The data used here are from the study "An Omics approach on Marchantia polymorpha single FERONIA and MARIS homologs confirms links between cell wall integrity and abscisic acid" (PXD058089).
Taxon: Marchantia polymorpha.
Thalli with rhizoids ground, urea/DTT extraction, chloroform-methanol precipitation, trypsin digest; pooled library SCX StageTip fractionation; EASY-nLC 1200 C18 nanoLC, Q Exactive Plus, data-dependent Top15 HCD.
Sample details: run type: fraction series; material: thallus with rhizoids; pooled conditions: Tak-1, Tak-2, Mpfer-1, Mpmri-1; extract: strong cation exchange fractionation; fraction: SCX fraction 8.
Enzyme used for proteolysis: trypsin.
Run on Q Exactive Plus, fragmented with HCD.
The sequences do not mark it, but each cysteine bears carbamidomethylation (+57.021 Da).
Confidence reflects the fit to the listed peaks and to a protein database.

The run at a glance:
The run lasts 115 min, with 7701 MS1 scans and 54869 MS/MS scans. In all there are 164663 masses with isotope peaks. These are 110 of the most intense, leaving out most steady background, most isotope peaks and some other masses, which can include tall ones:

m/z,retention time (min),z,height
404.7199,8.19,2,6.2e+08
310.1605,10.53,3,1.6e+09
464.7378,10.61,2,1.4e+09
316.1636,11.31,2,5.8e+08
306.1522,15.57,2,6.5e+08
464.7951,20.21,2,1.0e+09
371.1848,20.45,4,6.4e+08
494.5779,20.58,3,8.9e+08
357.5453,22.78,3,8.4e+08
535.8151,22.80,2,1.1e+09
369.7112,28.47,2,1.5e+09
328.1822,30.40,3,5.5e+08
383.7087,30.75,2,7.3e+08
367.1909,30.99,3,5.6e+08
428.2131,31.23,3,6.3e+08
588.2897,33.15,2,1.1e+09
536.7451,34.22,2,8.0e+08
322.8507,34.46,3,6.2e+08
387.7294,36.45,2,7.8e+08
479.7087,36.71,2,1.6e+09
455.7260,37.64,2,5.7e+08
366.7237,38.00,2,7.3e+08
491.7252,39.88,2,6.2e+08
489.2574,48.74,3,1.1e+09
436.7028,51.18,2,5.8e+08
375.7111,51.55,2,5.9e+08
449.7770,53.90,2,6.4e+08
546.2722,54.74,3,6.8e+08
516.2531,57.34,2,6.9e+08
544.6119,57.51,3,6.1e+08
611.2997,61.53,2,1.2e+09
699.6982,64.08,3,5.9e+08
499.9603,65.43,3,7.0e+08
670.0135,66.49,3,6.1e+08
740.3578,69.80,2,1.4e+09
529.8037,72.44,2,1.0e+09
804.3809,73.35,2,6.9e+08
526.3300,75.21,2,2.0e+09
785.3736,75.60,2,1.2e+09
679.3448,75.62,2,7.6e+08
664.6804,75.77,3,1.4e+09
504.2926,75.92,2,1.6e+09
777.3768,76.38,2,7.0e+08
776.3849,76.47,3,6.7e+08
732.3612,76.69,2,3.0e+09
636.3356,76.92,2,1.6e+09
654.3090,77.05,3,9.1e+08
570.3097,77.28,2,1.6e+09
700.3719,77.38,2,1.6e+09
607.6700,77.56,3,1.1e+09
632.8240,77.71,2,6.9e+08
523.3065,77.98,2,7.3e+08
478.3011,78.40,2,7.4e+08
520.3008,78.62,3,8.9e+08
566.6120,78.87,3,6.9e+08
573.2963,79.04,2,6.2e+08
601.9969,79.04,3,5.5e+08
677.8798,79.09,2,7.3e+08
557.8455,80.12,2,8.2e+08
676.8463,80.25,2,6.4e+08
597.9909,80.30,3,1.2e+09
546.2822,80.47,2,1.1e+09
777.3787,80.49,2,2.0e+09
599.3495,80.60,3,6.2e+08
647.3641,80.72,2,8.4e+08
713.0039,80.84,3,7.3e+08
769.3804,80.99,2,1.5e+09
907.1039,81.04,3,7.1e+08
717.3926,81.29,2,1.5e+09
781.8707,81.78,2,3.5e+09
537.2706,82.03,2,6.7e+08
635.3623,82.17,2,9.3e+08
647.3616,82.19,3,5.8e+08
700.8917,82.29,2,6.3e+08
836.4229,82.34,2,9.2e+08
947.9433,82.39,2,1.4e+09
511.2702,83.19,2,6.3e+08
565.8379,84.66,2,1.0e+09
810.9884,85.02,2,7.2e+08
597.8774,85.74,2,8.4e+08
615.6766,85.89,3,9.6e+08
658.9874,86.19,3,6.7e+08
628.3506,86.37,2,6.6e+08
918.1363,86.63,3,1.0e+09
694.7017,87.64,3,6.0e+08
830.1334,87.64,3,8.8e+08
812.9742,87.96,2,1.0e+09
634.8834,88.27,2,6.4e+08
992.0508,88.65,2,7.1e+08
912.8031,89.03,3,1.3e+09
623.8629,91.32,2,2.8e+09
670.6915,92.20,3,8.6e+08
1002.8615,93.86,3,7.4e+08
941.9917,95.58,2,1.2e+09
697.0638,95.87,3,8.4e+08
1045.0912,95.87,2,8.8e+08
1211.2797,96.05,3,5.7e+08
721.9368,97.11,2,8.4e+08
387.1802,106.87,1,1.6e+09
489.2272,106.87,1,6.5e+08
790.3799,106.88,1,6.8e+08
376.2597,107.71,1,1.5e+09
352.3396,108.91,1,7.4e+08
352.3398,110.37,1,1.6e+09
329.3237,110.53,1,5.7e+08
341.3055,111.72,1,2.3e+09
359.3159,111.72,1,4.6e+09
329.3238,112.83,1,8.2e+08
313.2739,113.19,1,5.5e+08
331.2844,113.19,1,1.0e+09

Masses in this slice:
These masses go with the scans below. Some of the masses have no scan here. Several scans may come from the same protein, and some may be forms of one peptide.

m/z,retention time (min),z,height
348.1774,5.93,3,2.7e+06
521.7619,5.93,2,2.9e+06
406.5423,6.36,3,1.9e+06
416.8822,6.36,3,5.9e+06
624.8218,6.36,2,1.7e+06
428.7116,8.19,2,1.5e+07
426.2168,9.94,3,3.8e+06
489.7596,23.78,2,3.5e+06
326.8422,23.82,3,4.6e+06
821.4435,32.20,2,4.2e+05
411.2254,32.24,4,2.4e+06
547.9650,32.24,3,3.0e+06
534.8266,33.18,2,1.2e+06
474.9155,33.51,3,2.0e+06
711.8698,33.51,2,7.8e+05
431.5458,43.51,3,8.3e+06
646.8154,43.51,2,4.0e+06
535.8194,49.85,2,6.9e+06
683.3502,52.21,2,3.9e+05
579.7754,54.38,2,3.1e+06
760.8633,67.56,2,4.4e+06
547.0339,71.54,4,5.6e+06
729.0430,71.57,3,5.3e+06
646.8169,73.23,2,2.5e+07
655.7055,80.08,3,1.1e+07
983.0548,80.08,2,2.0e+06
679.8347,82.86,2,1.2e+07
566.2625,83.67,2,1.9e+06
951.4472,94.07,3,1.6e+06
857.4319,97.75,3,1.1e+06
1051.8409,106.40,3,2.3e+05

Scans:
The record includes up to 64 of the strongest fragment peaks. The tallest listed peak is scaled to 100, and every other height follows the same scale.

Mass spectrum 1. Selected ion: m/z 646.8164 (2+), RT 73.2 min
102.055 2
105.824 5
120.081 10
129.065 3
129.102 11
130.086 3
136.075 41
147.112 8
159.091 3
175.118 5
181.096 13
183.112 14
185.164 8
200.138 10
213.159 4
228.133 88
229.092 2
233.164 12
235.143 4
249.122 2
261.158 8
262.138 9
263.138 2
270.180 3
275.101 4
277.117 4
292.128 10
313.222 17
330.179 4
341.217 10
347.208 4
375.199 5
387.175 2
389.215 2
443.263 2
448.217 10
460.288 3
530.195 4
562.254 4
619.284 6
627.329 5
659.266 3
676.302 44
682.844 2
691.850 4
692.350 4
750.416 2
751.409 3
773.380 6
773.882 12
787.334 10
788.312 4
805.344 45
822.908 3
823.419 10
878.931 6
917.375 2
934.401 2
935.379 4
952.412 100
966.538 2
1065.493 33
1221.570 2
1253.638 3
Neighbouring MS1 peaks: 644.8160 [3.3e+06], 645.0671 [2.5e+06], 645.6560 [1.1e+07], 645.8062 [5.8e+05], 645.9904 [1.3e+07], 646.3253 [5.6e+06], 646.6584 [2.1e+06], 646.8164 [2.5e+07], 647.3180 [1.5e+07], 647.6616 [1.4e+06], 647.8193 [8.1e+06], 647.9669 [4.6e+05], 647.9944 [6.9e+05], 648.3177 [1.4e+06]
Identified fragments: [(147.112, "y1 +K"), (262.138, "y2 +D"), (448.217, "y3 +W"), (562.254, "y4 +N"), (619.284, "y5 +G"), (676.302, "y6 +G"), (805.344, "y7 +E"), (952.412, "y8 +F"), (1065.493, "y9 +I"), (129.065, "b2 +AG"), (228.133, "b3 +V"), (341.217, "b4 +I"), (129.102, "y1-H2O"), (130.086, "y1-NH3"), (787.334, "y7-H2O"), (788.312, "y7-NH3"), (934.401, "y8-H2O"), (935.379, "y8-NH3"), (200.138, "a3"), (313.222, "a4"), (185.164, "internal VI-CO"), (213.159, "internal VI"), (229.092, "internal GGN"), (233.164, "internal IF-CO"), (249.122, "internal FE-CO"), (261.158, "internal IF"), (270.180, "internal GVI"), (277.117, "internal FE"), (102.055, "imm(E)"), (120.081, "imm(F)"), (159.091, "imm(W)")]
Match: AGVIFEGGNWDK
Confidence: almost certain
Other contenders: -
Source protein: Uncharacterized protein (AXG93_1420s1060, A0A176VXY1)

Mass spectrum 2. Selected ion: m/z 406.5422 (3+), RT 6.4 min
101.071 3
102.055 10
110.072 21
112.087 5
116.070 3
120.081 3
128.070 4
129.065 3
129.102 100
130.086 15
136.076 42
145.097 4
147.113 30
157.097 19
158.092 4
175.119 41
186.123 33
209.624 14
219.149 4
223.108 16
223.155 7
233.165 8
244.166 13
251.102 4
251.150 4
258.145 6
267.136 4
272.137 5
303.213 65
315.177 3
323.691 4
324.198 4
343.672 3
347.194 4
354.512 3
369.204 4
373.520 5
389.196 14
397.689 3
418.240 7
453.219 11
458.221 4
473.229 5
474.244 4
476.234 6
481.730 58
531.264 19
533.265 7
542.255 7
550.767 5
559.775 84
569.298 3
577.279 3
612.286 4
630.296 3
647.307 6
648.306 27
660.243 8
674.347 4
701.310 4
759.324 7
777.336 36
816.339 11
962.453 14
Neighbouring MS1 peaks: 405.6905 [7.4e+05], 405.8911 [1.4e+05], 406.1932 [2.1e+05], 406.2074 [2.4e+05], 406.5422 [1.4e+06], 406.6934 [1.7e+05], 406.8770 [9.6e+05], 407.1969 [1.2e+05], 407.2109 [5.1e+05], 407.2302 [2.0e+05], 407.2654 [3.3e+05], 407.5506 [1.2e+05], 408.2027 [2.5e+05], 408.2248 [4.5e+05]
Identified fragments: [(175.119, "y1 +R"), (303.213, "y2 +K"), (418.240, "y3 +D"), (209.624, "y3(2+)"), (533.265, "y4 +D"), (267.136, "y4(2+)"), (777.336, "y6 +ED"), (453.219, "y7(2+) +K"), (962.453, "y8 +G"), (481.730, "y8(2+)"), (531.264, "y9(2+) +V"), (354.512, "y9(3+)"), (559.775, "y10(2+) +G"), (373.520, "y10(3+)"), (157.097, "b2 +VG"), (158.092, "y1-NH3"), (759.324, "y6-H2O"), (550.767, "y10-H2O(2+)"), (129.102, "a2"), (186.123, "internal GK"), (258.145, "internal KE"), (102.055, "imm(E)"), (112.087, "imm(R-NH3)")]
Match: VGVGKEDDDKR
Confidence: almost certain
Other contenders: -
Source protein: Pre-mRNA-splicing factor 38 (AXG93_138s1070, A0A176VPQ7)

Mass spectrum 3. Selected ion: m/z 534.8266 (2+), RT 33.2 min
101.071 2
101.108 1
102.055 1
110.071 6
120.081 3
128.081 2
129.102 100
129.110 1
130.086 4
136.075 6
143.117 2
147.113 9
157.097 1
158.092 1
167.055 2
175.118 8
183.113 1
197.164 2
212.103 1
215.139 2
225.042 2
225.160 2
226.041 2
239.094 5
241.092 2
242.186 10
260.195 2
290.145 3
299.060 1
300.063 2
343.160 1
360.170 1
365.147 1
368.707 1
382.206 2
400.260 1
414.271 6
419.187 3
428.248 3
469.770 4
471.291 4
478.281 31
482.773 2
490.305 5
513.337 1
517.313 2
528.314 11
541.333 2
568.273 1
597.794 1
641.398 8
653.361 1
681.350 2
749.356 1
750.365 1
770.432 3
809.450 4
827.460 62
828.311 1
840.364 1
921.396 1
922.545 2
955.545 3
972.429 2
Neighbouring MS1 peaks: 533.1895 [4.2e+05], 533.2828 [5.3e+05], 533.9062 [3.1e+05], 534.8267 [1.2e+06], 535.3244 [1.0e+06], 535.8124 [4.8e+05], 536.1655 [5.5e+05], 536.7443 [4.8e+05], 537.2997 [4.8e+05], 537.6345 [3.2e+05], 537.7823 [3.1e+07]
Identified fragments: [(147.113, "y1 +K"), (260.195, "y2 +L"), (414.271, "y4 +PG"), (471.291, "y5 +G"), (528.314, "y6 +G"), (641.398, "y7 +I"), (770.432, "y8 +E"), (827.460, "y9 +G"), (955.545, "y10 +K"), (478.281, "y10(2+)"), (242.186, "b2 +LK"), (428.248, "b4 +GE"), (541.333, "b5 +I"), (809.450, "b9"), (129.102, "y1-H2O"), (130.086, "y1-NH3"), (469.770, "y10-NH3(2+)"), (225.160, "b2-NH3"), (513.337, "a5"), (212.103, "internal GGP"), (101.108, "imm(K)"), (102.055, "imm(E)")]
Match: LKGEIGGPGLK
Confidence: almost certain
Other contenders: -
Source protein: Uncharacterized protein (AXG93_1420s1060, A0A176VXY1)

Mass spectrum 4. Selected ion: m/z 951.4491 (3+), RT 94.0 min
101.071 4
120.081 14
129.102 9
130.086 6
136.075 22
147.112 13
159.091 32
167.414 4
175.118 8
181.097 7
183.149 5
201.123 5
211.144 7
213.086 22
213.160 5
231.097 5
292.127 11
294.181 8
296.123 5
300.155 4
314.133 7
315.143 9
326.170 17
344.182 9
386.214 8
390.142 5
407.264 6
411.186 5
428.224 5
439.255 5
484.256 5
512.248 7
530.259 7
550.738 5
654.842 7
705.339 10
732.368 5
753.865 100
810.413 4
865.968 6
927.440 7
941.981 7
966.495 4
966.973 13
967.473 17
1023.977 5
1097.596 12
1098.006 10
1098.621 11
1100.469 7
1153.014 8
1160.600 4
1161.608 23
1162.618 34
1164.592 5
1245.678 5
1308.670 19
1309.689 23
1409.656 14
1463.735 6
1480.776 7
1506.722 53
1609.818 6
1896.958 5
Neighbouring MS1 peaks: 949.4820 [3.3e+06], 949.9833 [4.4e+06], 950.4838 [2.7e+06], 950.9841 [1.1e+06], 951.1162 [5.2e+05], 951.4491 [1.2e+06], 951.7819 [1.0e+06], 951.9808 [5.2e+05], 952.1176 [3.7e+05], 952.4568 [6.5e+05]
Identified fragments: [(147.112, "y1 +K"), (294.181, "y2 +F"), (407.264, "y3 +L"), (927.440, "y7"), (1409.656, "y11"), (705.339, "y11(2+)"), (1506.722, "y12 +P"), (753.865, "y12(2+)"), (810.413, "y13(2+) +L"), (966.973, "y16(2+) +PDT"), (231.097, "b2 +ET"), (344.182, "b3 +L"), (530.259, "b4 +W"), (129.102, "y1-H2O"), (130.086, "y1-NH3"), (1153.014, "y19-NH3(2+)"), (213.086, "b2-H2O"), (326.170, "b3-H2O"), (512.248, "b4-H2O"), (183.149, "internal LP-CO"), (211.144, "internal LP"), (296.123, "internal PDT-H2O"), (314.133, "internal PDT"), (315.143, "internal WQ"), (390.142, "internal QM[+15.9949]N"), (101.071, "imm(Q)"), (120.081, "imm(F)"), (159.091, "imm(W)"), (967.473, "y16(2+) M+1")]
Match: ETLWQM[+15.9949]NPDTLPPFTHDEFELFK as its M+1 isotope
Confidence: highly likely
Other contenders: -
Source protein: Uncharacterized protein (MARPO_0030s0038, A0A2R6X862)

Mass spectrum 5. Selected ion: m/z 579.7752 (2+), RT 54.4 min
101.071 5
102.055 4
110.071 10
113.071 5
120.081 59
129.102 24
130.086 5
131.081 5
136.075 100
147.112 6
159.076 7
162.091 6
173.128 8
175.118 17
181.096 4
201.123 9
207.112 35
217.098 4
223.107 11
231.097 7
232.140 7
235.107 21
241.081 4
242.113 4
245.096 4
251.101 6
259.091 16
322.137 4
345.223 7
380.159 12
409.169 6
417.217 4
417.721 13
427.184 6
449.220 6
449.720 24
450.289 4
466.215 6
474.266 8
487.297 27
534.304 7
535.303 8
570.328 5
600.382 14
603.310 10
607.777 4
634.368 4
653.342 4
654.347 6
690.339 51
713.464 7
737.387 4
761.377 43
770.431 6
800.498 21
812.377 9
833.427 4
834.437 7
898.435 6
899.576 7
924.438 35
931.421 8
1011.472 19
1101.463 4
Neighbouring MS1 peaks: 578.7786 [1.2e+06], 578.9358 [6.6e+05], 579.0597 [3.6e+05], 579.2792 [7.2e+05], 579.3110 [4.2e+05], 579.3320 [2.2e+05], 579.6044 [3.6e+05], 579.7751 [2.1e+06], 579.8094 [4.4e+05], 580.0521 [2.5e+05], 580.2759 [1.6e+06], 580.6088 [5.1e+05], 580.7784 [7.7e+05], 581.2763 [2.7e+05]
Identified fragments: [(175.118, "y1 +R"), (232.140, "y2 +G"), (345.223, "y3 +L"), (474.266, "y4 +E"), (603.310, "y5 +E"), (690.339, "y6 +S"), (761.377, "y7 +A"), (924.438, "y8 +Y"), (1011.472, "y9 +S"), (235.107, "b2 +FS"), (217.098, "b2-H2O"), (380.159, "b3-H2O"), (207.112, "a2"), (131.081, "internal AS-CO"), (159.076, "internal AS"), (223.107, "internal SY-CO"), (231.097, "internal EE-CO"), (241.081, "internal EE-H2O"), (251.101, "internal SY"), (259.091, "internal EE"), (322.137, "internal SYA"), (409.169, "internal SYAS"), (102.055, "imm(E)"), (120.081, "imm(F)"), (136.075, "imm(Y)")]
Match: FSYASEELGR
Confidence: almost certain
Other contenders: -
Source protein: Uncharacterized protein (Mp_7g12790, A0AAF6BYX3)

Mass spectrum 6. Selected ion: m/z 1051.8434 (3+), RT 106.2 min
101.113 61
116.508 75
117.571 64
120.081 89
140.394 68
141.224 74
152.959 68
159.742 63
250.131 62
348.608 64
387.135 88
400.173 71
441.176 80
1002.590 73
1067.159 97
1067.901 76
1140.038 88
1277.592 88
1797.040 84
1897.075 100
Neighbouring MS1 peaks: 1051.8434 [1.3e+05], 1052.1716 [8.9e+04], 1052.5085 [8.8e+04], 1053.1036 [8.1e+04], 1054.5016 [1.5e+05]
Identified fragments: none made
Match: unknown

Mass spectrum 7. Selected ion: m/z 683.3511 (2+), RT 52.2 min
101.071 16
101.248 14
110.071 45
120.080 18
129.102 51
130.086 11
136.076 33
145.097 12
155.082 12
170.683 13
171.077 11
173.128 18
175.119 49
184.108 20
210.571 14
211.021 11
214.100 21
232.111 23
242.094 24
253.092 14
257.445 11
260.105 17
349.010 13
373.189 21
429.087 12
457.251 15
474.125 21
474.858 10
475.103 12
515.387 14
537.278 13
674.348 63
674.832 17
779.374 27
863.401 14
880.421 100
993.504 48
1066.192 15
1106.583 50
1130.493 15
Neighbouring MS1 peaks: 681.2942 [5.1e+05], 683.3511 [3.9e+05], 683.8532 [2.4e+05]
Identified fragments: [(175.119, "y1 +R"), (537.278, "y4 +QAY"), (779.374, "y6 +NQ"), (880.421, "y7 +T"), (993.504, "y8 +I"), (1106.583, "y9 +L"), (260.105, "b2 +QM"), (373.189, "b3 +L"), (863.401, "y7-NH3"), (242.094, "b2-H2O"), (101.071, "a1"), (232.111, "a2"), (674.348, "prec-H2O(2+)"), (674.832, "prec-NH3(2+)"), (136.076, "imm(Y)")]
Match: QMLITNQQAYR
Confidence: almost certain
Other contenders: -
Source protein: Uncharacterized protein (AXG93_1712s1710, A0A176W0G4)

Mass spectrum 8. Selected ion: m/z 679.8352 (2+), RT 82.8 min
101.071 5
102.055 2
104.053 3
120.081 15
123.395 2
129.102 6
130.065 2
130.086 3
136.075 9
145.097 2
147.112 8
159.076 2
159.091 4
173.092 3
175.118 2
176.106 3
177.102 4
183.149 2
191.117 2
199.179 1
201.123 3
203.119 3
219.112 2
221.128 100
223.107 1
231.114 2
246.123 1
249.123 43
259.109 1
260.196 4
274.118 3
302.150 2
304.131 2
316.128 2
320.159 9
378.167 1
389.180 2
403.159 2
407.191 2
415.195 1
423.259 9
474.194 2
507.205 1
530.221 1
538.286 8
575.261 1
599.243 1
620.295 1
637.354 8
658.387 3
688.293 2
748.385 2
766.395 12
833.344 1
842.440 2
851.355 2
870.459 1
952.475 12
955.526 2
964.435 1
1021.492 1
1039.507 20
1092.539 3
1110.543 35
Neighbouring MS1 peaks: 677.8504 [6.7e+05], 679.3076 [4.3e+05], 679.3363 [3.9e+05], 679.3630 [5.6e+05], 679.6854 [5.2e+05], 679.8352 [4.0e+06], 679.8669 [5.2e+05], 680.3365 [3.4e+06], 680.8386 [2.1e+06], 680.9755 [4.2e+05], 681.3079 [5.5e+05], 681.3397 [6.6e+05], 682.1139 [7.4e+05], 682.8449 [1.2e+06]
Identified fragments: [(147.112, "y1 +K"), (260.196, "y2 +L"), (423.259, "y3 +Y"), (538.286, "y4 +D"), (637.354, "y5 +V"), (766.395, "y6 +E"), (952.475, "y7 +W"), (1039.507, "y8 +S"), (1110.543, "y9 +A"), (249.123, "b2 +TF"), (320.159, "b3 +A"), (407.191, "b4 +S"), (129.102, "y1-H2O"), (130.086, "y1-NH3"), (748.385, "y6-H2O"), (1021.492, "y8-H2O"), (1092.539, "y9-H2O"), (231.114, "b2-H2O"), (302.150, "b3-H2O"), (389.180, "b4-H2O"), (575.261, "b5-H2O"), (221.128, "a2"), (159.076, "internal AS"), (191.117, "internal FA-CO"), (219.112, "internal FA"), (246.123, "internal SW-CO"), (274.118, "internal SW"), (316.128, "internal WE"), (378.167, "internal VDY"), (403.159, "internal SWE"), (415.195, "internal WEV"), (474.194, "internal ASWE"), (507.205, "internal EVDY"), (530.221, "internal WEVD"), (102.055, "imm(E)"), (120.081, "imm(F)"), (136.075, "imm(Y)"), (159.091, "imm(W)")]
Match: TFASWEVDYLK
Confidence: almost certain
Other contenders: -
Source protein: Alpha-galactosidase (AXG93_1793s1220, A0A176WG39)

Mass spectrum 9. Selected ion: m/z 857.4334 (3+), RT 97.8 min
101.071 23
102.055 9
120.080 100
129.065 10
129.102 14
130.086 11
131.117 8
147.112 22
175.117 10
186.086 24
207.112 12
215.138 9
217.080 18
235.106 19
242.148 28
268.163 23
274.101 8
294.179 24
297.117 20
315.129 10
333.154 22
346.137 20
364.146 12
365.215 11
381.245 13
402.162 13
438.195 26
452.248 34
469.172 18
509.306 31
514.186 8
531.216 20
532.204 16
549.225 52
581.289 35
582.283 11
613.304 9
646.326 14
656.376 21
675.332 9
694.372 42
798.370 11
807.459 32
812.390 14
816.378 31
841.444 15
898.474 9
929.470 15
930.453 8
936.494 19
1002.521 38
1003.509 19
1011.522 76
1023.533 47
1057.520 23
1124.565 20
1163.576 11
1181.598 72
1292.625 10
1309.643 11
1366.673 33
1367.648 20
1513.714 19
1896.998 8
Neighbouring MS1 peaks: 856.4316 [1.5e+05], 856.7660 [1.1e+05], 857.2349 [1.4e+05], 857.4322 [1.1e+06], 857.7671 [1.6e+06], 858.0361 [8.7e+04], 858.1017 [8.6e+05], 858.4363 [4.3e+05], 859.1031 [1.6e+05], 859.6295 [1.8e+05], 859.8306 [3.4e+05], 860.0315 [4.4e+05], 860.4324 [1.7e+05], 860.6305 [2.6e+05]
Identified fragments: [(147.112, "y1 +K"), (294.179, "y2 +F"), (365.215, "y3 +A"), (452.248, "y4 +S"), (581.289, "y5 +E"), (694.372, "y6 +L"), (807.459, "y7 +L"), (936.494, "y8 +E"), (1023.533, "y9 +S"), (1124.565, "y10 +T"), (1181.598, "y11 +G"), (1309.643, "y12 +Q"), (1366.673, "y13 +G"), (1011.522, "y19(2+)"), (235.106, "b2 +FS"), (364.146, "b3 +E"), (549.225, "b5 +GQ"), (816.378, "b8 +PGL"), (929.470, "b9 +L"), (1057.520, "b10 +Q"), (129.102, "y1-H2O"), (130.086, "y1-NH3"), (1163.576, "y11-H2O"), (1292.625, "y12-NH3"), (646.326, "y12-H2O(2+)"), (675.332, "y13-NH3(2+)"), (812.390, "y15-H2O(2+)"), (1002.521, "y19-H2O(2+)"), (346.137, "b3-H2O"), (531.216, "b5-H2O"), (532.204, "b5-NH3"), (798.370, "b8-H2O"), (207.112, "a2"), (186.086, "internal GQ"), (217.080, "internal SE"), (242.148, "internal LQ"), (268.163, "internal PGL"), (274.101, "internal SEG"), (297.117, "internal EGQ-H2O"), (315.129, "internal EGQ"), (333.154, "internal QFG"), (381.245, "internal PGLL"), (402.162, "internal SEGQ"), (509.306, "internal PGLLQ"), (656.376, "internal PGLLQF"), (101.071, "imm(Q)"), (102.055, "imm(E)"), (120.080, "imm(F)")]
Match: FSEGQPGLLQFGQGTSELLESAFK
Confidence: almost certain
Other contenders: -
Source protein: FAM50A/XAP5 C-terminal domain-containing protein (AXG93_4170s1020, A0A176VMX7)

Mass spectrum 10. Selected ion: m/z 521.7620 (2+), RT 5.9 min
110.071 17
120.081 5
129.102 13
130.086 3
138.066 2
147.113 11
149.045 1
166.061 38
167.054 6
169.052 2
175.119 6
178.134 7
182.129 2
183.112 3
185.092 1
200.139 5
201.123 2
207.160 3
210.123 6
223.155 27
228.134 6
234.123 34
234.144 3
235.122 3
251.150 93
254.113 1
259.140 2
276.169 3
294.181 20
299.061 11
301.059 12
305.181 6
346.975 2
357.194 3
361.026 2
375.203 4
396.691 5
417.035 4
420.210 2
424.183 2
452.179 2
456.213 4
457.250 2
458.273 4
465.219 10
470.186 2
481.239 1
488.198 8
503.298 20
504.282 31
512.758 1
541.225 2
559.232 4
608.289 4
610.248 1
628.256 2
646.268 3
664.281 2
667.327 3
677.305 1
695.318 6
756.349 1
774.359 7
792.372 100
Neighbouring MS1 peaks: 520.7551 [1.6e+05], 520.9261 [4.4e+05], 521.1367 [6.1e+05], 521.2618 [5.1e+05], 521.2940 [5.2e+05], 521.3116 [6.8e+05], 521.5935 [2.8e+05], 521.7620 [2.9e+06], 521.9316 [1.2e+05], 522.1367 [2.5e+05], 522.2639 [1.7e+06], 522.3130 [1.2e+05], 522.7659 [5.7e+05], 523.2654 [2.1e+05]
Identified fragments: [(147.113, "y1 +K"), (234.144, "y2 +S"), (305.181, "y3 +A"), (420.210, "y4 +D"), (608.289, "y6 +ST"), (695.318, "y7 +S"), (792.372, "y8 +P"), (396.691, "y8(2+)"), (465.219, "y9(2+) +H"), (251.150, "b2 +LH"), (129.102, "y1-H2O"), (130.086, "y1-NH3"), (677.305, "y7-H2O"), (774.359, "y8-H2O"), (456.213, "y9-H2O(2+)"), (223.155, "a2"), (512.758, "prec-H2O(2+)"), (185.092, "internal PS"), (488.198, "internal PSSTD"), (559.232, "internal PSSTDA"), (110.071, "imm(H)")]
Match: LHPSSTDASK
Confidence: almost certain
Other contenders: -
Source protein: Uncharacterized protein (Mp_7g12790, A0AAF6BYX3)

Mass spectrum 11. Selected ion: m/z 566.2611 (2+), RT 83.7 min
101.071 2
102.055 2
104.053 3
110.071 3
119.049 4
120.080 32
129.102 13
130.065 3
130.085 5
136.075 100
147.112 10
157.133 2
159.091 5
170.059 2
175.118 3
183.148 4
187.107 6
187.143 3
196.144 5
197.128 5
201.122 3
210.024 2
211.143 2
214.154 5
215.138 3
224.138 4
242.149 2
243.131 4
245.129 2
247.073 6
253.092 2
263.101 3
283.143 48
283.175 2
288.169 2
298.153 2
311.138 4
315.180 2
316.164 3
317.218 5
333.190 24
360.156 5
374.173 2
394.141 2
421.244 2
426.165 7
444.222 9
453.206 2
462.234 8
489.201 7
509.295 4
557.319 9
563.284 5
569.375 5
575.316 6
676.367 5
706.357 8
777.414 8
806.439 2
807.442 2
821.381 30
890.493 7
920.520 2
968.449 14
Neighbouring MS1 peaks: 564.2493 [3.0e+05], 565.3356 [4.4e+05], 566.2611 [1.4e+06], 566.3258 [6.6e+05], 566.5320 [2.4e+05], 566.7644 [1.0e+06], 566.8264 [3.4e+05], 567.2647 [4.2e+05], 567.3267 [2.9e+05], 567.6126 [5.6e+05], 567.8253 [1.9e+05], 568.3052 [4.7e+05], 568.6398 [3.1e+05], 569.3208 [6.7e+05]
Identified fragments: [(147.112, "y1 +K"), (333.190, "y2 +W"), (462.234, "y3 +E"), (575.316, "y4 +I"), (706.357, "y5 +M"), (821.381, "y6 +D"), (968.449, "y7 +F"), (311.138, "b2 +YF"), (426.165, "b3 +D"), (129.102, "y1-H2O"), (130.085, "y1-NH3"), (315.180, "y2-H2O"), (316.164, "y2-NH3"), (444.222, "y3-H2O"), (283.143, "a2"), (215.138, "internal IE-CO"), (243.131, "internal IE"), (245.129, "internal MI"), (247.073, "internal DM"), (263.101, "internal FD"), (360.156, "internal DMI"), (374.173, "internal MIE"), (394.141, "internal FDM"), (489.201, "internal DMIE"), (102.055, "imm(E)"), (104.053, "imm(M)"), (120.080, "imm(F)"), (136.075, "imm(Y)"), (159.091, "imm(W)")]
Match: YFDMIEWK
Confidence: almost certain
Other contenders: -
Source protein: Uncharacterized protein (MARPO_0030s0038, A0A2R6X862)

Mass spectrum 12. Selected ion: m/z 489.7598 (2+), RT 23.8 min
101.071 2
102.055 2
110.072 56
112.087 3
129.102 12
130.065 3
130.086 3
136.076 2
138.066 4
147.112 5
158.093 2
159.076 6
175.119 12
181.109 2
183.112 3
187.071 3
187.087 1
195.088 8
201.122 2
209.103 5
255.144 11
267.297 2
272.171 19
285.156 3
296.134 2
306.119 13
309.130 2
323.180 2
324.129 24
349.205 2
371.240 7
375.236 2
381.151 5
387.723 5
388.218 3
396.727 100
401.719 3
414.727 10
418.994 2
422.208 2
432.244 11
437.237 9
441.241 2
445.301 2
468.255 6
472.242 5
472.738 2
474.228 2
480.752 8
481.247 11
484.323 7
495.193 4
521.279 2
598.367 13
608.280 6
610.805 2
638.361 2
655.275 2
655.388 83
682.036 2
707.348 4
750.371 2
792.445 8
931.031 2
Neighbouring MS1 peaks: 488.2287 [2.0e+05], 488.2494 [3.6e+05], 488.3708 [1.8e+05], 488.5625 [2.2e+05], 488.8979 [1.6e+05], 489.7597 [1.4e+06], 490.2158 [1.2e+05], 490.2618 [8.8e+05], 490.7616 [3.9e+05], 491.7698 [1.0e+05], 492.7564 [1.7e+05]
Identified fragments: [(175.119, "y1 +R"), (272.171, "y2 +P"), (371.240, "y3 +V"), (484.323, "y4 +L"), (598.367, "y5 +N"), (655.388, "y6 +G"), (792.445, "y7 +H"), (396.727, "y7(2+)"), (432.244, "y8(2+) +A"), (187.071, "b2 +DA"), (324.129, "b3 +H"), (381.151, "b4 +G"), (495.193, "b5 +N"), (608.280, "b6 +L"), (707.348, "b7 +V"), (158.093, "y1-NH3"), (255.144, "y2-NH3"), (638.361, "y6-NH3"), (306.119, "b3-H2O"), (159.076, "a2"), (296.134, "a3"), (480.752, "prec-H2O(2+)"), (481.247, "prec-NH3(2+)"), (181.109, "internal AH-CO"), (195.088, "internal HG"), (209.103, "internal AH"), (285.156, "internal GNL"), (309.130, "internal HGN"), (110.072, "imm(H)"), (112.087, "imm(R-NH3)")]
Match: DAHGNLVPR
Confidence: almost certain
Other contenders: -
Source protein: Alpha-galactosidase (AXG93_1793s1220, A0A176WG39)

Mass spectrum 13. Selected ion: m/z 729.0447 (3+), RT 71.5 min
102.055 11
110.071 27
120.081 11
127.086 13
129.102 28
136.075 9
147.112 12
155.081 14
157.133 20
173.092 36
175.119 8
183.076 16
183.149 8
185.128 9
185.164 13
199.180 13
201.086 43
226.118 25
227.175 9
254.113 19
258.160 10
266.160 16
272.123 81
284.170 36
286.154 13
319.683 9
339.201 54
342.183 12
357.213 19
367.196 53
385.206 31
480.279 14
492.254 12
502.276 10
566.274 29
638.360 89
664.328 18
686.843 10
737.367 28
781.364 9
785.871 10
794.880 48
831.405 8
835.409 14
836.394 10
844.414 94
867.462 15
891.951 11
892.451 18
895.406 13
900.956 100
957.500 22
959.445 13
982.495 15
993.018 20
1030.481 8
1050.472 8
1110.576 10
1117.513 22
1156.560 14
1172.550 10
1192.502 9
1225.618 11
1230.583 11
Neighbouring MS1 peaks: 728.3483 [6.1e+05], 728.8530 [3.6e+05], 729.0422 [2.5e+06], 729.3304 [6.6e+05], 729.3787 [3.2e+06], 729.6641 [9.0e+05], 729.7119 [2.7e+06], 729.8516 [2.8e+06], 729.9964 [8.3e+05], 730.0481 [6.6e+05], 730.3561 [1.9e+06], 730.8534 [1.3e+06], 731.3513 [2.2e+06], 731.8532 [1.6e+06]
Identified fragments: [(147.112, "y1 +K"), (284.170, "y2 +H"), (638.360, "y6"), (319.683, "y6(2+)"), (867.462, "y8 +TQ"), (982.495, "y9 +D"), (1110.576, "y10 +K"), (1225.618, "y11 +D"), (686.843, "y12(2+) +F"), (737.367, "y13(2+) +T"), (794.880, "y14(2+) +D"), (844.414, "y15(2+) +V"), (900.956, "y16(2+) +I"), (957.500, "y17(2+) +I"), (993.018, "y18(2+) +A"), (201.086, "b2 +EA"), (272.123, "b3 +A"), (385.206, "b4 +I"), (129.102, "y1-H2O"), (266.160, "y2-H2O"), (785.871, "y14-H2O(2+)"), (835.409, "y15-H2O(2+)"), (891.951, "y16-H2O(2+)"), (892.451, "y16-NH3(2+)"), (183.076, "b2-H2O"), (254.113, "b3-H2O"), (367.196, "b4-H2O"), (480.279, "b5-H2O"), (102.055, "a1"), (173.092, "a2"), (357.213, "a4"), (127.086, "internal PG-CO"), (155.081, "internal PG"), (157.133, "internal AI-CO"), (185.128, "internal AI"), (199.180, "internal II-CO"), (226.118, "internal QP"), (227.175, "internal II"), (492.254, "internal PGSIH"), (110.071, "imm(H)"), (120.081, "imm(F)")]
Match: EAAIIVDTFDKDTQPGSIHK
Confidence: almost certain
Other contenders: -
Source protein: Uncharacterized protein (MARPO_0030s0038, A0A2R6X862)

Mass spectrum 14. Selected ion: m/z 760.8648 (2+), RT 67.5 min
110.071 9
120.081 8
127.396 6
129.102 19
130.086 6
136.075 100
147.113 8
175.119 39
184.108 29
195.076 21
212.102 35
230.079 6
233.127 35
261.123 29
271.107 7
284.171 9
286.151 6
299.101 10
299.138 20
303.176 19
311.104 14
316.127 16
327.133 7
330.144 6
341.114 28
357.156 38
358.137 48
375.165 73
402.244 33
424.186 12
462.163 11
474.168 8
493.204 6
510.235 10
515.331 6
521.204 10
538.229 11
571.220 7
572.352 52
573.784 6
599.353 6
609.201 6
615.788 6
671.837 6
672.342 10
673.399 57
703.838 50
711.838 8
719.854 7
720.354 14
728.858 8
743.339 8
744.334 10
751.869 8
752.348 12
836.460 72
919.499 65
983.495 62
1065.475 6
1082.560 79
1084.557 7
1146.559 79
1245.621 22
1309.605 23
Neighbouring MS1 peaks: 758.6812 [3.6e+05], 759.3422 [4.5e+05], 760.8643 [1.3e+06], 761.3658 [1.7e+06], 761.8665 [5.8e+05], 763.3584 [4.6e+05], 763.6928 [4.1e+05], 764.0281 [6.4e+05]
Identified fragments: [(175.119, "y1 +R"), (303.176, "y2 +Q"), (402.244, "y3 +V"), (515.331, "y4 +I"), (572.352, "y5 +G"), (673.399, "y6 +T"), (836.460, "y7 +Y"), (983.495, "y8 +M[+15.9949]"), (1146.559, "y9 +Y"), (573.784, "y9(2+)"), (703.838, "y11(2+) +PY"), (212.102, "b2 +NP"), (375.165, "b3 +Y"), (538.229, "b4 +Y"), (286.151, "y2-NH3"), (919.499, "y8-CH4SO"), (1082.560, "y9-CH4SO"), (1245.621, "y10-CH4SO"), (671.837, "y11-CH4SO(2+)"), (195.076, "b2-NH3"), (357.156, "b3-H2O"), (358.137, "b3-NH3"), (521.204, "b4-NH3"), (184.108, "a2"), (510.235, "a4"), (728.858, "prec-CH4SO(2+)"), (752.348, "prec-NH3(2+)"), (233.127, "internal PY-CO"), (261.123, "internal PY"), (299.138, "internal YY-CO"), (311.104, "internal YM[+15.9949]"), (327.133, "internal YY"), (424.186, "internal PYY"), (474.168, "internal YYM[+15.9949]"), (571.220, "internal PYYM[+15.9949]"), (136.075, "imm(Y)")]
Match: NPYYM[+15.9949]YTGIVQR
Confidence: almost certain
Other contenders: -
Source protein: Uncharacterized protein (AXG93_1420s1060, A0A176VXY1)

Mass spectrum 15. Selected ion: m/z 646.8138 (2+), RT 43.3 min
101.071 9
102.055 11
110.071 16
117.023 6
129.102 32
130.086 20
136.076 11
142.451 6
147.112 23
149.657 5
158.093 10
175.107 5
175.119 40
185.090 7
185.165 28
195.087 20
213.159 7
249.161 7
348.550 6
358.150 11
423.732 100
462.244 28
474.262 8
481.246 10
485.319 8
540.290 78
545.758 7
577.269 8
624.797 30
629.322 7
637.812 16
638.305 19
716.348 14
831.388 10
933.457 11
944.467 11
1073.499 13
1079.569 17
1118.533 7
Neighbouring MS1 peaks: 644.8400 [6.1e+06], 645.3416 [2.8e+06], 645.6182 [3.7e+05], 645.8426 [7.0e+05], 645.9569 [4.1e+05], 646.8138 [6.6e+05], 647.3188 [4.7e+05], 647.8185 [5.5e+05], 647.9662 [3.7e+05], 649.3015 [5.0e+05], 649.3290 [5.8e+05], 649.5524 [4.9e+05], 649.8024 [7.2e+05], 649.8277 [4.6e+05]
Identified fragments: [(175.119, "y1 +R"), (462.244, "y3 +TW"), (577.269, "y4 +D"), (423.732, "y6(2+) +IR"), (481.246, "y7(2+) +D"), (545.758, "y8(2+) +E"), (716.348, "b6"), (831.388, "b7 +D"), (1118.533, "b9 +TW"), (158.093, "y1-NH3"), (944.467, "y7-NH3"), (1073.499, "y8-NH3"), (185.090, "b2-H2O"), (175.107, "a2"), (637.812, "prec-H2O(2+)"), (638.305, "prec-NH3(2+)"), (102.055, "imm(E)")]
Match: TTEDIRDTWR
Confidence: highly likely
Other contenders: -
Source protein: Alpha-galactosidase (AXG93_1793s1220, A0A176WG39)

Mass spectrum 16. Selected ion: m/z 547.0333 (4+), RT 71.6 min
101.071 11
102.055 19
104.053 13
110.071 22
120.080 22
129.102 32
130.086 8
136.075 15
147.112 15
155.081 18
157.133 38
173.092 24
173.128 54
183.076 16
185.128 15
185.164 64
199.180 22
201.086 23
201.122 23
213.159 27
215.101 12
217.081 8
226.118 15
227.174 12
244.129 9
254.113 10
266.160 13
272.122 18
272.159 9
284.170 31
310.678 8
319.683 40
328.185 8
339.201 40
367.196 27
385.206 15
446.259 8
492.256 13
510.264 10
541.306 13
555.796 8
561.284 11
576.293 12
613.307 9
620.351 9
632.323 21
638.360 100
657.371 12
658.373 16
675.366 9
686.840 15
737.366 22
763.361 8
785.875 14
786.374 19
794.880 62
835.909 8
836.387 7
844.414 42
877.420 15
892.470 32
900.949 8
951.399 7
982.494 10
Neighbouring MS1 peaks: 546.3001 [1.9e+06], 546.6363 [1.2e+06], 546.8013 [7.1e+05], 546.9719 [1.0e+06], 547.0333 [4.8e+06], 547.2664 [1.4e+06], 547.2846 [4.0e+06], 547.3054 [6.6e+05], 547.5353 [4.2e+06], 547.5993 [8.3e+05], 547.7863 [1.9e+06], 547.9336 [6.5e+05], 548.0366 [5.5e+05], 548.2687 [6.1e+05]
Same neutral mass as scan 13, at another charge and at about the same time. The peaks in common include that scan's y6, y6(2+), y9, y12(2+), y13(2+), y14(2+), y15(2+) and y16(2+).
Identified fragments: [(147.112, "y1 +K"), (284.170, "y2 +H"), (541.306, "y5 +GSI"), (638.360, "y6 +P"), (319.683, "y6(2+)"), (982.494, "y9 +DTQ"), (555.796, "y10(2+) +K"), (613.307, "y11(2+) +D"), (686.840, "y12(2+) +F"), (737.366, "y13(2+) +T"), (794.880, "y14(2+) +D"), (844.414, "y15(2+) +V"), (900.949, "y16(2+) +I"), (201.086, "b2 +EA"), (272.122, "b3 +A"), (385.206, "b4 +I"), (129.102, "y1-H2O"), (130.086, "y1-NH3"), (266.160, "y2-H2O"), (620.351, "y6-H2O"), (310.678, "y6-H2O(2+)"), (785.875, "y14-H2O(2+)"), (786.374, "y14-NH3(2+)"), (183.076, "b2-H2O"), (254.113, "b3-H2O"), (367.196, "b4-H2O"), (102.055, "a1"), (173.092, "a2"), (244.129, "a3"), (155.081, "internal PG"), (157.133, "internal AI-CO"), (173.128, "internal SI-CO"), (185.128, "internal AI"), (185.164, "internal IV-CO"), (199.180, "internal II-CO"), (201.122, "internal SI"), (213.159, "internal IV"), (215.101, "internal VD"), (217.081, "internal DT"), (226.118, "internal QP"), (227.174, "internal II"), (328.185, "internal IVD"), (492.256, "internal PGSIH"), (101.071, "imm(Q)"), (110.071, "imm(H)"), (120.080, "imm(F)")]
Match: EAAIIVDTFDKDTQPGSIHK
Confidence: almost certain
Other contenders: -
Source protein: Uncharacterized protein (MARPO_0030s0038, A0A2R6X862)

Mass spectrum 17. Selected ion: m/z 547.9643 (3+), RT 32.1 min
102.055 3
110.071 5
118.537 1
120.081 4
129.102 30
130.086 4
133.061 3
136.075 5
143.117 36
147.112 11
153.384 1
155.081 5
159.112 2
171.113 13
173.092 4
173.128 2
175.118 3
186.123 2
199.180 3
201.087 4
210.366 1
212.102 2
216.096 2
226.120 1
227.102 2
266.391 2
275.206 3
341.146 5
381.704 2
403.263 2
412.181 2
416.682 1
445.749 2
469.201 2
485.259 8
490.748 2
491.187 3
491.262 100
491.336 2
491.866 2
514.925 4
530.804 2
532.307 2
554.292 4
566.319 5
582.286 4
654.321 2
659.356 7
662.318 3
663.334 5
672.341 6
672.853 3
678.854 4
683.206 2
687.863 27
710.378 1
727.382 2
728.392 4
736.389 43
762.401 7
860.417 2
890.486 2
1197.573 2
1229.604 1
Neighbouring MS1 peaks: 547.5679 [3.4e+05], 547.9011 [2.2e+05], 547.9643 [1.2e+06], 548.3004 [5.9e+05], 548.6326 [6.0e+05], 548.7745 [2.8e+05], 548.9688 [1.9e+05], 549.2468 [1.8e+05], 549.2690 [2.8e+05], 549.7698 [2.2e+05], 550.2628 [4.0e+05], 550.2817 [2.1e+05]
Identified fragments: [(147.112, "y1 +K"), (275.206, "y2 +K"), (403.263, "y4 +GA"), (532.307, "y5 +E"), (762.401, "y7 +TE"), (381.704, "y7(2+)"), (890.486, "y8 +K"), (445.749, "y8(2+)"), (530.804, "y10(2+) +GL"), (566.319, "y11(2+) +A"), (659.356, "y13(2+) +GE"), (687.863, "y14(2+) +G"), (736.389, "y15(2+) +P"), (491.262, "y15(3+)"), (171.113, "b2 +GL"), (582.286, "b7"), (129.102, "y1-H2O"), (130.086, "y1-NH3"), (678.854, "y14-H2O(2+)"), (727.382, "y15-H2O(2+)"), (143.117, "a2"), (554.292, "a7"), (155.081, "internal PG"), (173.092, "internal EA-CO"), (201.087, "internal EA"), (212.102, "internal PGG"), (341.146, "internal PGGE"), (412.181, "internal PGGEA"), (469.201, "internal PGGEAG"), (102.055, "imm(E)")]
Match: GLPGGEAGLKTEEGAKK
Confidence: almost certain
Other contenders: -
Source protein: Uncharacterized protein (AXG93_1420s1060, A0A176VXY1)

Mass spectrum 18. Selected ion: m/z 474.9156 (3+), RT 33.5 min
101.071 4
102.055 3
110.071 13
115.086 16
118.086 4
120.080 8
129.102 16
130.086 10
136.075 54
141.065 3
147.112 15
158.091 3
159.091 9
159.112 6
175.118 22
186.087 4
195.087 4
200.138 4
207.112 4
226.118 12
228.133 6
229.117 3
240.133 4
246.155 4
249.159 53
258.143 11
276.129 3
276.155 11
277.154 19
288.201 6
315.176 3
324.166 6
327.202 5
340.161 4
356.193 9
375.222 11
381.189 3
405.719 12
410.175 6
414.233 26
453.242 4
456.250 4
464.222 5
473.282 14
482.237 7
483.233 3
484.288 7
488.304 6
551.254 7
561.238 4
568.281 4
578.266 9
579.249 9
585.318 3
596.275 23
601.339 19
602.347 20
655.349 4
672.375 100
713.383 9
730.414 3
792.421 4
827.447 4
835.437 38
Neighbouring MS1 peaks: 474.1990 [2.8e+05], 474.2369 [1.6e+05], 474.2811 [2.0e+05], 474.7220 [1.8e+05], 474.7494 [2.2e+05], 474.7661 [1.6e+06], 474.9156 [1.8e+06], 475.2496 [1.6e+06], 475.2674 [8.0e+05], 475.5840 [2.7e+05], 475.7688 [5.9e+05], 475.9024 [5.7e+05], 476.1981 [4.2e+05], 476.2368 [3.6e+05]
Identified fragments: [(147.112, "y1 +K"), (276.155, "y2 +E"), (375.222, "y3 +V"), (488.304, "y4 +L"), (602.347, "y5 +N"), (730.414, "y6 +Q"), (827.447, "y7 +P"), (414.233, "y7(2+)"), (324.166, "b3 +SVH"), (381.189, "b4 +G"), (482.237, "b5 +T"), (596.275, "b6 +N"), (129.102, "y1-H2O"), (130.086, "y1-NH3"), (258.143, "y2-H2O"), (585.318, "y5-NH3"), (713.383, "y6-NH3"), (405.719, "y7-NH3(2+)"), (464.222, "b5-H2O"), (578.266, "b6-H2O"), (579.249, "b6-NH3"), (159.112, "a2"), (568.281, "a6"), (327.202, "internal NLV"), (340.161, "internal NPQ"), (356.193, "internal QNL"), (410.175, "internal HGTN"), (453.242, "internal PQNL"), (101.071, "imm(Q)"), (102.055, "imm(E)"), (110.071, "imm(H)")]
Match: SVHGTNPQNLVEK
Confidence: almost certain
Other contenders: -
Source protein: Pre-mRNA-splicing factor 38 (AXG93_138s1070, A0A176VPQ7)
Apparently also in the isolation window: IYAQNAIR (2+, m/z 474.77): y1 175.118, b2 277.154, y2 288.201, y4 473.282, y5 601.339, y6 672.375, y7 835.437

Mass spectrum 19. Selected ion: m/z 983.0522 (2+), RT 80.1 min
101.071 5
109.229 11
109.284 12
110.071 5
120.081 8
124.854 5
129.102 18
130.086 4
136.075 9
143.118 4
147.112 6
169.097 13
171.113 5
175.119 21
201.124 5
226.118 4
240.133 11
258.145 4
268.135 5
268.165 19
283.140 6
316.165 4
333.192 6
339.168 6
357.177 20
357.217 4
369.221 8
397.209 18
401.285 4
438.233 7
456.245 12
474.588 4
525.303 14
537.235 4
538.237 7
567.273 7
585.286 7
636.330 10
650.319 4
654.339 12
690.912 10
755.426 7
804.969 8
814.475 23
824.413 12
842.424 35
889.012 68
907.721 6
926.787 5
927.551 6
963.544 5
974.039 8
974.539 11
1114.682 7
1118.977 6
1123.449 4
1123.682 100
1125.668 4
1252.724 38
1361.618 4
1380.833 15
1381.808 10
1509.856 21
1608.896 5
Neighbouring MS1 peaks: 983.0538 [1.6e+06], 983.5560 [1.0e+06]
Identified fragments: [(175.119, "y1 +R"), (401.285, "y3 +LI"), (814.475, "y8"), (927.551, "y9 +L"), (1123.682, "y11 +PV"), (1252.724, "y12 +E"), (690.912, "y13(2+) +K"), (1509.856, "y14 +E"), (755.426, "y14(2+)"), (804.969, "y15(2+) +V"), (889.012, "y17(2+) +PA"), (357.177, "b4"), (456.245, "b5 +V"), (585.286, "b6 +E"), (842.424, "b8 +KE"), (339.168, "b4-H2O"), (438.233, "b5-H2O"), (567.273, "b6-H2O"), (824.413, "b8-H2O"), (258.145, "a3"), (974.039, "prec-H2O(2+)"), (974.539, "prec-NH3(2+)"), (143.118, "internal AV-CO"), (169.097, "internal PA"), (171.113, "internal AV"), (268.165, "internal PAV"), (397.209, "internal PAVE"), (525.303, "internal PAVEK")]
Match: STPAVEKEPVLGGGLELIR
Confidence: almost certain
Other contenders: -
Source protein: Uncharacterized protein (Mp_7g12790, A0AAF6BYX3)

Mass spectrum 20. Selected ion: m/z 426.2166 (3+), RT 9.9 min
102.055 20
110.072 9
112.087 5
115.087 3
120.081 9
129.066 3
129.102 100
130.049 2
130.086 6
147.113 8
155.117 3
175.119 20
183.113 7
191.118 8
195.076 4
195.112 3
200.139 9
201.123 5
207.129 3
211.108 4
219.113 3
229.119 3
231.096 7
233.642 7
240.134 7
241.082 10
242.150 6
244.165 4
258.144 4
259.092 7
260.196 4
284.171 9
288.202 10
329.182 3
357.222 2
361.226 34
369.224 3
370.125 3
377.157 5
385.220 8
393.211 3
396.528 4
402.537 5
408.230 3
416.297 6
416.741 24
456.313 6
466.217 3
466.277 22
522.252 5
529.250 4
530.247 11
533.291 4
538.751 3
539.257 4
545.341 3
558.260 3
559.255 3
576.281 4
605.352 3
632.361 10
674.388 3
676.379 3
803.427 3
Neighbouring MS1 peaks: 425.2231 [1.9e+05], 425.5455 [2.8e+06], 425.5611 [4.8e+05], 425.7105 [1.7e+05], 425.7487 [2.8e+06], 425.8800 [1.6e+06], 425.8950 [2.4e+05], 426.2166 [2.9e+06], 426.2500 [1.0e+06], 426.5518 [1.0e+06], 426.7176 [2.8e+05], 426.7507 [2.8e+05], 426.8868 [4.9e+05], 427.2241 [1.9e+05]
Identified fragments: none made
Match: unknown

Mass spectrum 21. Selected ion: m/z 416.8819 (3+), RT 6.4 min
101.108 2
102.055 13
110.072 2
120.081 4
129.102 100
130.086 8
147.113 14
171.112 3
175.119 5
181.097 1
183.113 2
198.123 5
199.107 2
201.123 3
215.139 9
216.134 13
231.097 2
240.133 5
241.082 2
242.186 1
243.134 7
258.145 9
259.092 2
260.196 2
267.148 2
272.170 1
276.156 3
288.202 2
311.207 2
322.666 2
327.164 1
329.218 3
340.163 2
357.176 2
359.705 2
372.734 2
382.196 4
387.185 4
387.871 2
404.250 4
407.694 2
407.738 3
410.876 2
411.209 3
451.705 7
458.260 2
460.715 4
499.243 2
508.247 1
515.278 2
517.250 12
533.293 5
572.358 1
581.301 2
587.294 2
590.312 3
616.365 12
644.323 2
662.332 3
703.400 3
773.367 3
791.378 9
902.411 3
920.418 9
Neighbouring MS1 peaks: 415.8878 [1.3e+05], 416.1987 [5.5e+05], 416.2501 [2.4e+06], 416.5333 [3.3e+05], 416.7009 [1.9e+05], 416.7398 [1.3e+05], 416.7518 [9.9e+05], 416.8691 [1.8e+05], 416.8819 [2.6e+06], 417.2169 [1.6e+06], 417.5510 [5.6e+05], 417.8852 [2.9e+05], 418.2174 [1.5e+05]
Identified fragments: [(147.113, "y1 +K"), (276.156, "y2 +E"), (404.250, "y3 +K"), (533.293, "y4 +E"), (267.148, "y4(2+)"), (662.332, "y5 +E"), (791.378, "y6 +E"), (920.418, "y7 +E"), (460.715, "y7(2+)"), (517.250, "y8(2+) +I"), (581.301, "y9(2+) +K"), (387.871, "y9(3+)"), (216.134, "b2 +SK"), (329.218, "b3 +I"), (458.260, "b4 +E"), (129.102, "y1-H2O"), (130.086, "y1-NH3"), (258.145, "y2-H2O"), (515.278, "y4-H2O"), (644.323, "y5-H2O"), (322.666, "y5-H2O(2+)"), (773.367, "y6-H2O"), (387.185, "y6-H2O(2+)"), (902.411, "y7-H2O"), (451.705, "y7-H2O(2+)"), (508.247, "y8-H2O(2+)"), (198.123, "b2-H2O"), (199.107, "b2-NH3"), (311.207, "b3-H2O"), (410.876, "prec-H2O(3+)"), (411.209, "prec-NH3(3+)"), (215.139, "internal IE-CO"), (231.097, "internal EE-CO"), (241.082, "internal EE-H2O"), (242.186, "internal KI"), (243.134, "internal IE"), (259.092, "internal EE"), (101.108, "imm(K)"), (102.055, "imm(E)")]
Match: SKIEEEEKEK
Confidence: almost certain
Other contenders: -
Source protein: FAM50A/XAP5 C-terminal domain-containing protein (AXG93_4170s1020, A0A176VMX7)

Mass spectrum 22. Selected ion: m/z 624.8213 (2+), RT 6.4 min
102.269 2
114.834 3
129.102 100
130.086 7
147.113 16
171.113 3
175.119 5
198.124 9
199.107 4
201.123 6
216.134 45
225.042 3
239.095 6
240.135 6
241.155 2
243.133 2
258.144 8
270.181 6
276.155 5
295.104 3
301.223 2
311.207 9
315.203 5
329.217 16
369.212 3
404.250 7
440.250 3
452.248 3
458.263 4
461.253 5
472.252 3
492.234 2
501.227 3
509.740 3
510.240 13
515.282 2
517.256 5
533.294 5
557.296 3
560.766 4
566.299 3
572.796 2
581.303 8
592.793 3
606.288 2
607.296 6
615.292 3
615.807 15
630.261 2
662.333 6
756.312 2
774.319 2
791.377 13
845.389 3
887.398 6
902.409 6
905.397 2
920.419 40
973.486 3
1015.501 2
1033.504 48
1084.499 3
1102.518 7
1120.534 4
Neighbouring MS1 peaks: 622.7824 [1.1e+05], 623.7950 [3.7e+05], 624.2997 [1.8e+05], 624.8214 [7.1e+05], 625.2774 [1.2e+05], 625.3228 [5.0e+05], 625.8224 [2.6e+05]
The same neutral mass as scan 21, at another charge and at about the same time. The peaks in common include scan 21's y2, y3, y4, y5, y6, y7, y8(2+) and y9(2+).
Identified fragments: [(147.113, "y1 +K"), (276.155, "y2 +E"), (404.250, "y3 +K"), (533.294, "y4 +E"), (662.333, "y5 +E"), (791.377, "y6 +E"), (920.419, "y7 +E"), (1033.504, "y8 +I"), (517.256, "y8(2+)"), (581.303, "y9(2+) +K"), (216.134, "b2 +SK"), (329.217, "b3 +I"), (458.263, "b4 +E"), (845.389, "b7 +EEE"), (973.486, "b8 +K"), (1102.518, "b9 +E"), (129.102, "y1-H2O"), (130.086, "y1-NH3"), (258.144, "y2-H2O"), (515.282, "y4-H2O"), (902.409, "y7-H2O"), (1015.501, "y8-H2O"), (572.796, "y9-NH3(2+)"), (198.124, "b2-H2O"), (199.107, "b2-NH3"), (311.207, "b3-H2O"), (440.250, "b4-H2O"), (301.223, "a3"), (243.133, "internal IE")]
Match: SKIEEEEKEK
Confidence: almost certain
Other contenders: -
Source protein: FAM50A/XAP5 C-terminal domain-containing protein (AXG93_4170s1020, A0A176VMX7)

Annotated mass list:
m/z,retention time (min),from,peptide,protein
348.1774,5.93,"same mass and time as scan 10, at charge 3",LHPSSTDASK,Uncharacterized protein (A0AAF6BYX3)
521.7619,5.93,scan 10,LHPSSTDASK,Uncharacterized protein (A0AAF6BYX3)
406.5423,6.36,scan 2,VGVGKEDDDKR,Pre-mRNA-splicing factor 38 (A0A176VPQ7)
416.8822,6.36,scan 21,SKIEEEEKEK,FAM50A/XAP5 C-terminal domain-containing protein (A0A176VMX7)
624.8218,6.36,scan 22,SKIEEEEKEK,FAM50A/XAP5 C-terminal domain-containing protein (A0A176VMX7)
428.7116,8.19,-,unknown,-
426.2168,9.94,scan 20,unknown,-
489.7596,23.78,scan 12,DAHGNLVPR,Alpha-galactosidase (A0A176WG39)
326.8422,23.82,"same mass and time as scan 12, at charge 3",DAHGNLVPR,Alpha-galactosidase (A0A176WG39)
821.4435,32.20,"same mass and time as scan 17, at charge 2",GLPGGEAGLKTEEGAKK,Uncharacterized protein (A0A176VXY1)
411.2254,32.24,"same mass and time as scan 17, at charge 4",GLPGGEAGLKTEEGAKK,Uncharacterized protein (A0A176VXY1)
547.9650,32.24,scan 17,GLPGGEAGLKTEEGAKK,Uncharacterized protein (A0A176VXY1)
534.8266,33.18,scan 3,LKGEIGGPGLK,Uncharacterized protein (A0A176VXY1)
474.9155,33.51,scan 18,SVHGTNPQNLVEK,Pre-mRNA-splicing factor 38 (A0A176VPQ7)
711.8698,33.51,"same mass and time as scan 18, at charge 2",SVHGTNPQNLVEK,Pre-mRNA-splicing factor 38 (A0A176VPQ7)
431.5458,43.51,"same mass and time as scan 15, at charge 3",TTEDIRDTWR,Alpha-galactosidase (A0A176WG39)
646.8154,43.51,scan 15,TTEDIRDTWR,Alpha-galactosidase (A0A176WG39)
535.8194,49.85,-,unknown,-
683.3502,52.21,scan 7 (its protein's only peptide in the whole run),QMLITNQQAYR,Uncharacterized protein (A0A176W0G4) (rests on one peptide)
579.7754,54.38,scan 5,FSYASEELGR,Uncharacterized protein (A0AAF6BYX3)
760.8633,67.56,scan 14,NPYYM[+15.9949]YTGIVQR,Uncharacterized protein (A0A176VXY1)
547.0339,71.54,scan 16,EAAIIVDTFDKDTQPGSIHK,Uncharacterized protein (A0A2R6X862)
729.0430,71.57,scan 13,EAAIIVDTFDKDTQPGSIHK,Uncharacterized protein (A0A2R6X862)
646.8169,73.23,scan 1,AGVIFEGGNWDK,Uncharacterized protein (A0A176VXY1)
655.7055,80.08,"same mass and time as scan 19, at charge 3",STPAVEKEPVLGGGLELIR,Uncharacterized protein (A0AAF6BYX3)
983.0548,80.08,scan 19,STPAVEKEPVLGGGLELIR,Uncharacterized protein (A0AAF6BYX3)
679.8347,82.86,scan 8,TFASWEVDYLK,Alpha-galactosidase (A0A176WG39)
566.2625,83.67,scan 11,YFDMIEWK,Uncharacterized protein (A0A2R6X862)
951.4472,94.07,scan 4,ETLWQM[+15.9949]NPDTLPPFTHDEFELFK as its M+1 isotope,Uncharacterized protein (A0A2R6X862)
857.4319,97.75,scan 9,FSEGQPGLLQFGQGTSELLESAFK,FAM50A/XAP5 C-terminal domain-containing protein (A0A176VMX7)
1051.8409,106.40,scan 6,unknown,-

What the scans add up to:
- Scans 1, 3, 14 and 17: 4 peptides of Uncharacterized protein (AXG93_1420s1060, A0A176VXY1). These scans cover residues 75-91, 159-169, 191-202 and 208-219 of its 253 residues.
- Scans 2 and 18: 2 peptides of Pre-mRNA-splicing factor 38 (AXG93_138s1070, A0A176VPQ7). These scans cover residues 11-23 and 365-375 of its 422 residues.
- Scans 4, 11, 13 and 16: 3 peptides of Uncharacterized protein (MARPO_0030s0038, A0A2R6X862). These scans cover residues 145-152, 467-489 and 498-517 of its 616 residues.
- Scans 5, 10 and 19: 3 peptides of Uncharacterized protein (Mp_7g12790, A0AAF6BYX3). These scans cover residues 86-104, 209-218 and 418-427 of its 463 residues.
- Scans 8, 12 and 15: 3 peptides of Alpha-galactosidase (AXG93_1793s1220, A0A176WG39). These scans cover residues 207-215, 264-274 and 328-337 of its 525 residues.
- Scans 9, 21 and 22: 2 peptides of FAM50A/XAP5 C-terminal domain-containing protein (AXG93_4170s1020, A0A176VMX7). These scans cover residues 39-62 and 83-92 of its 333 residues.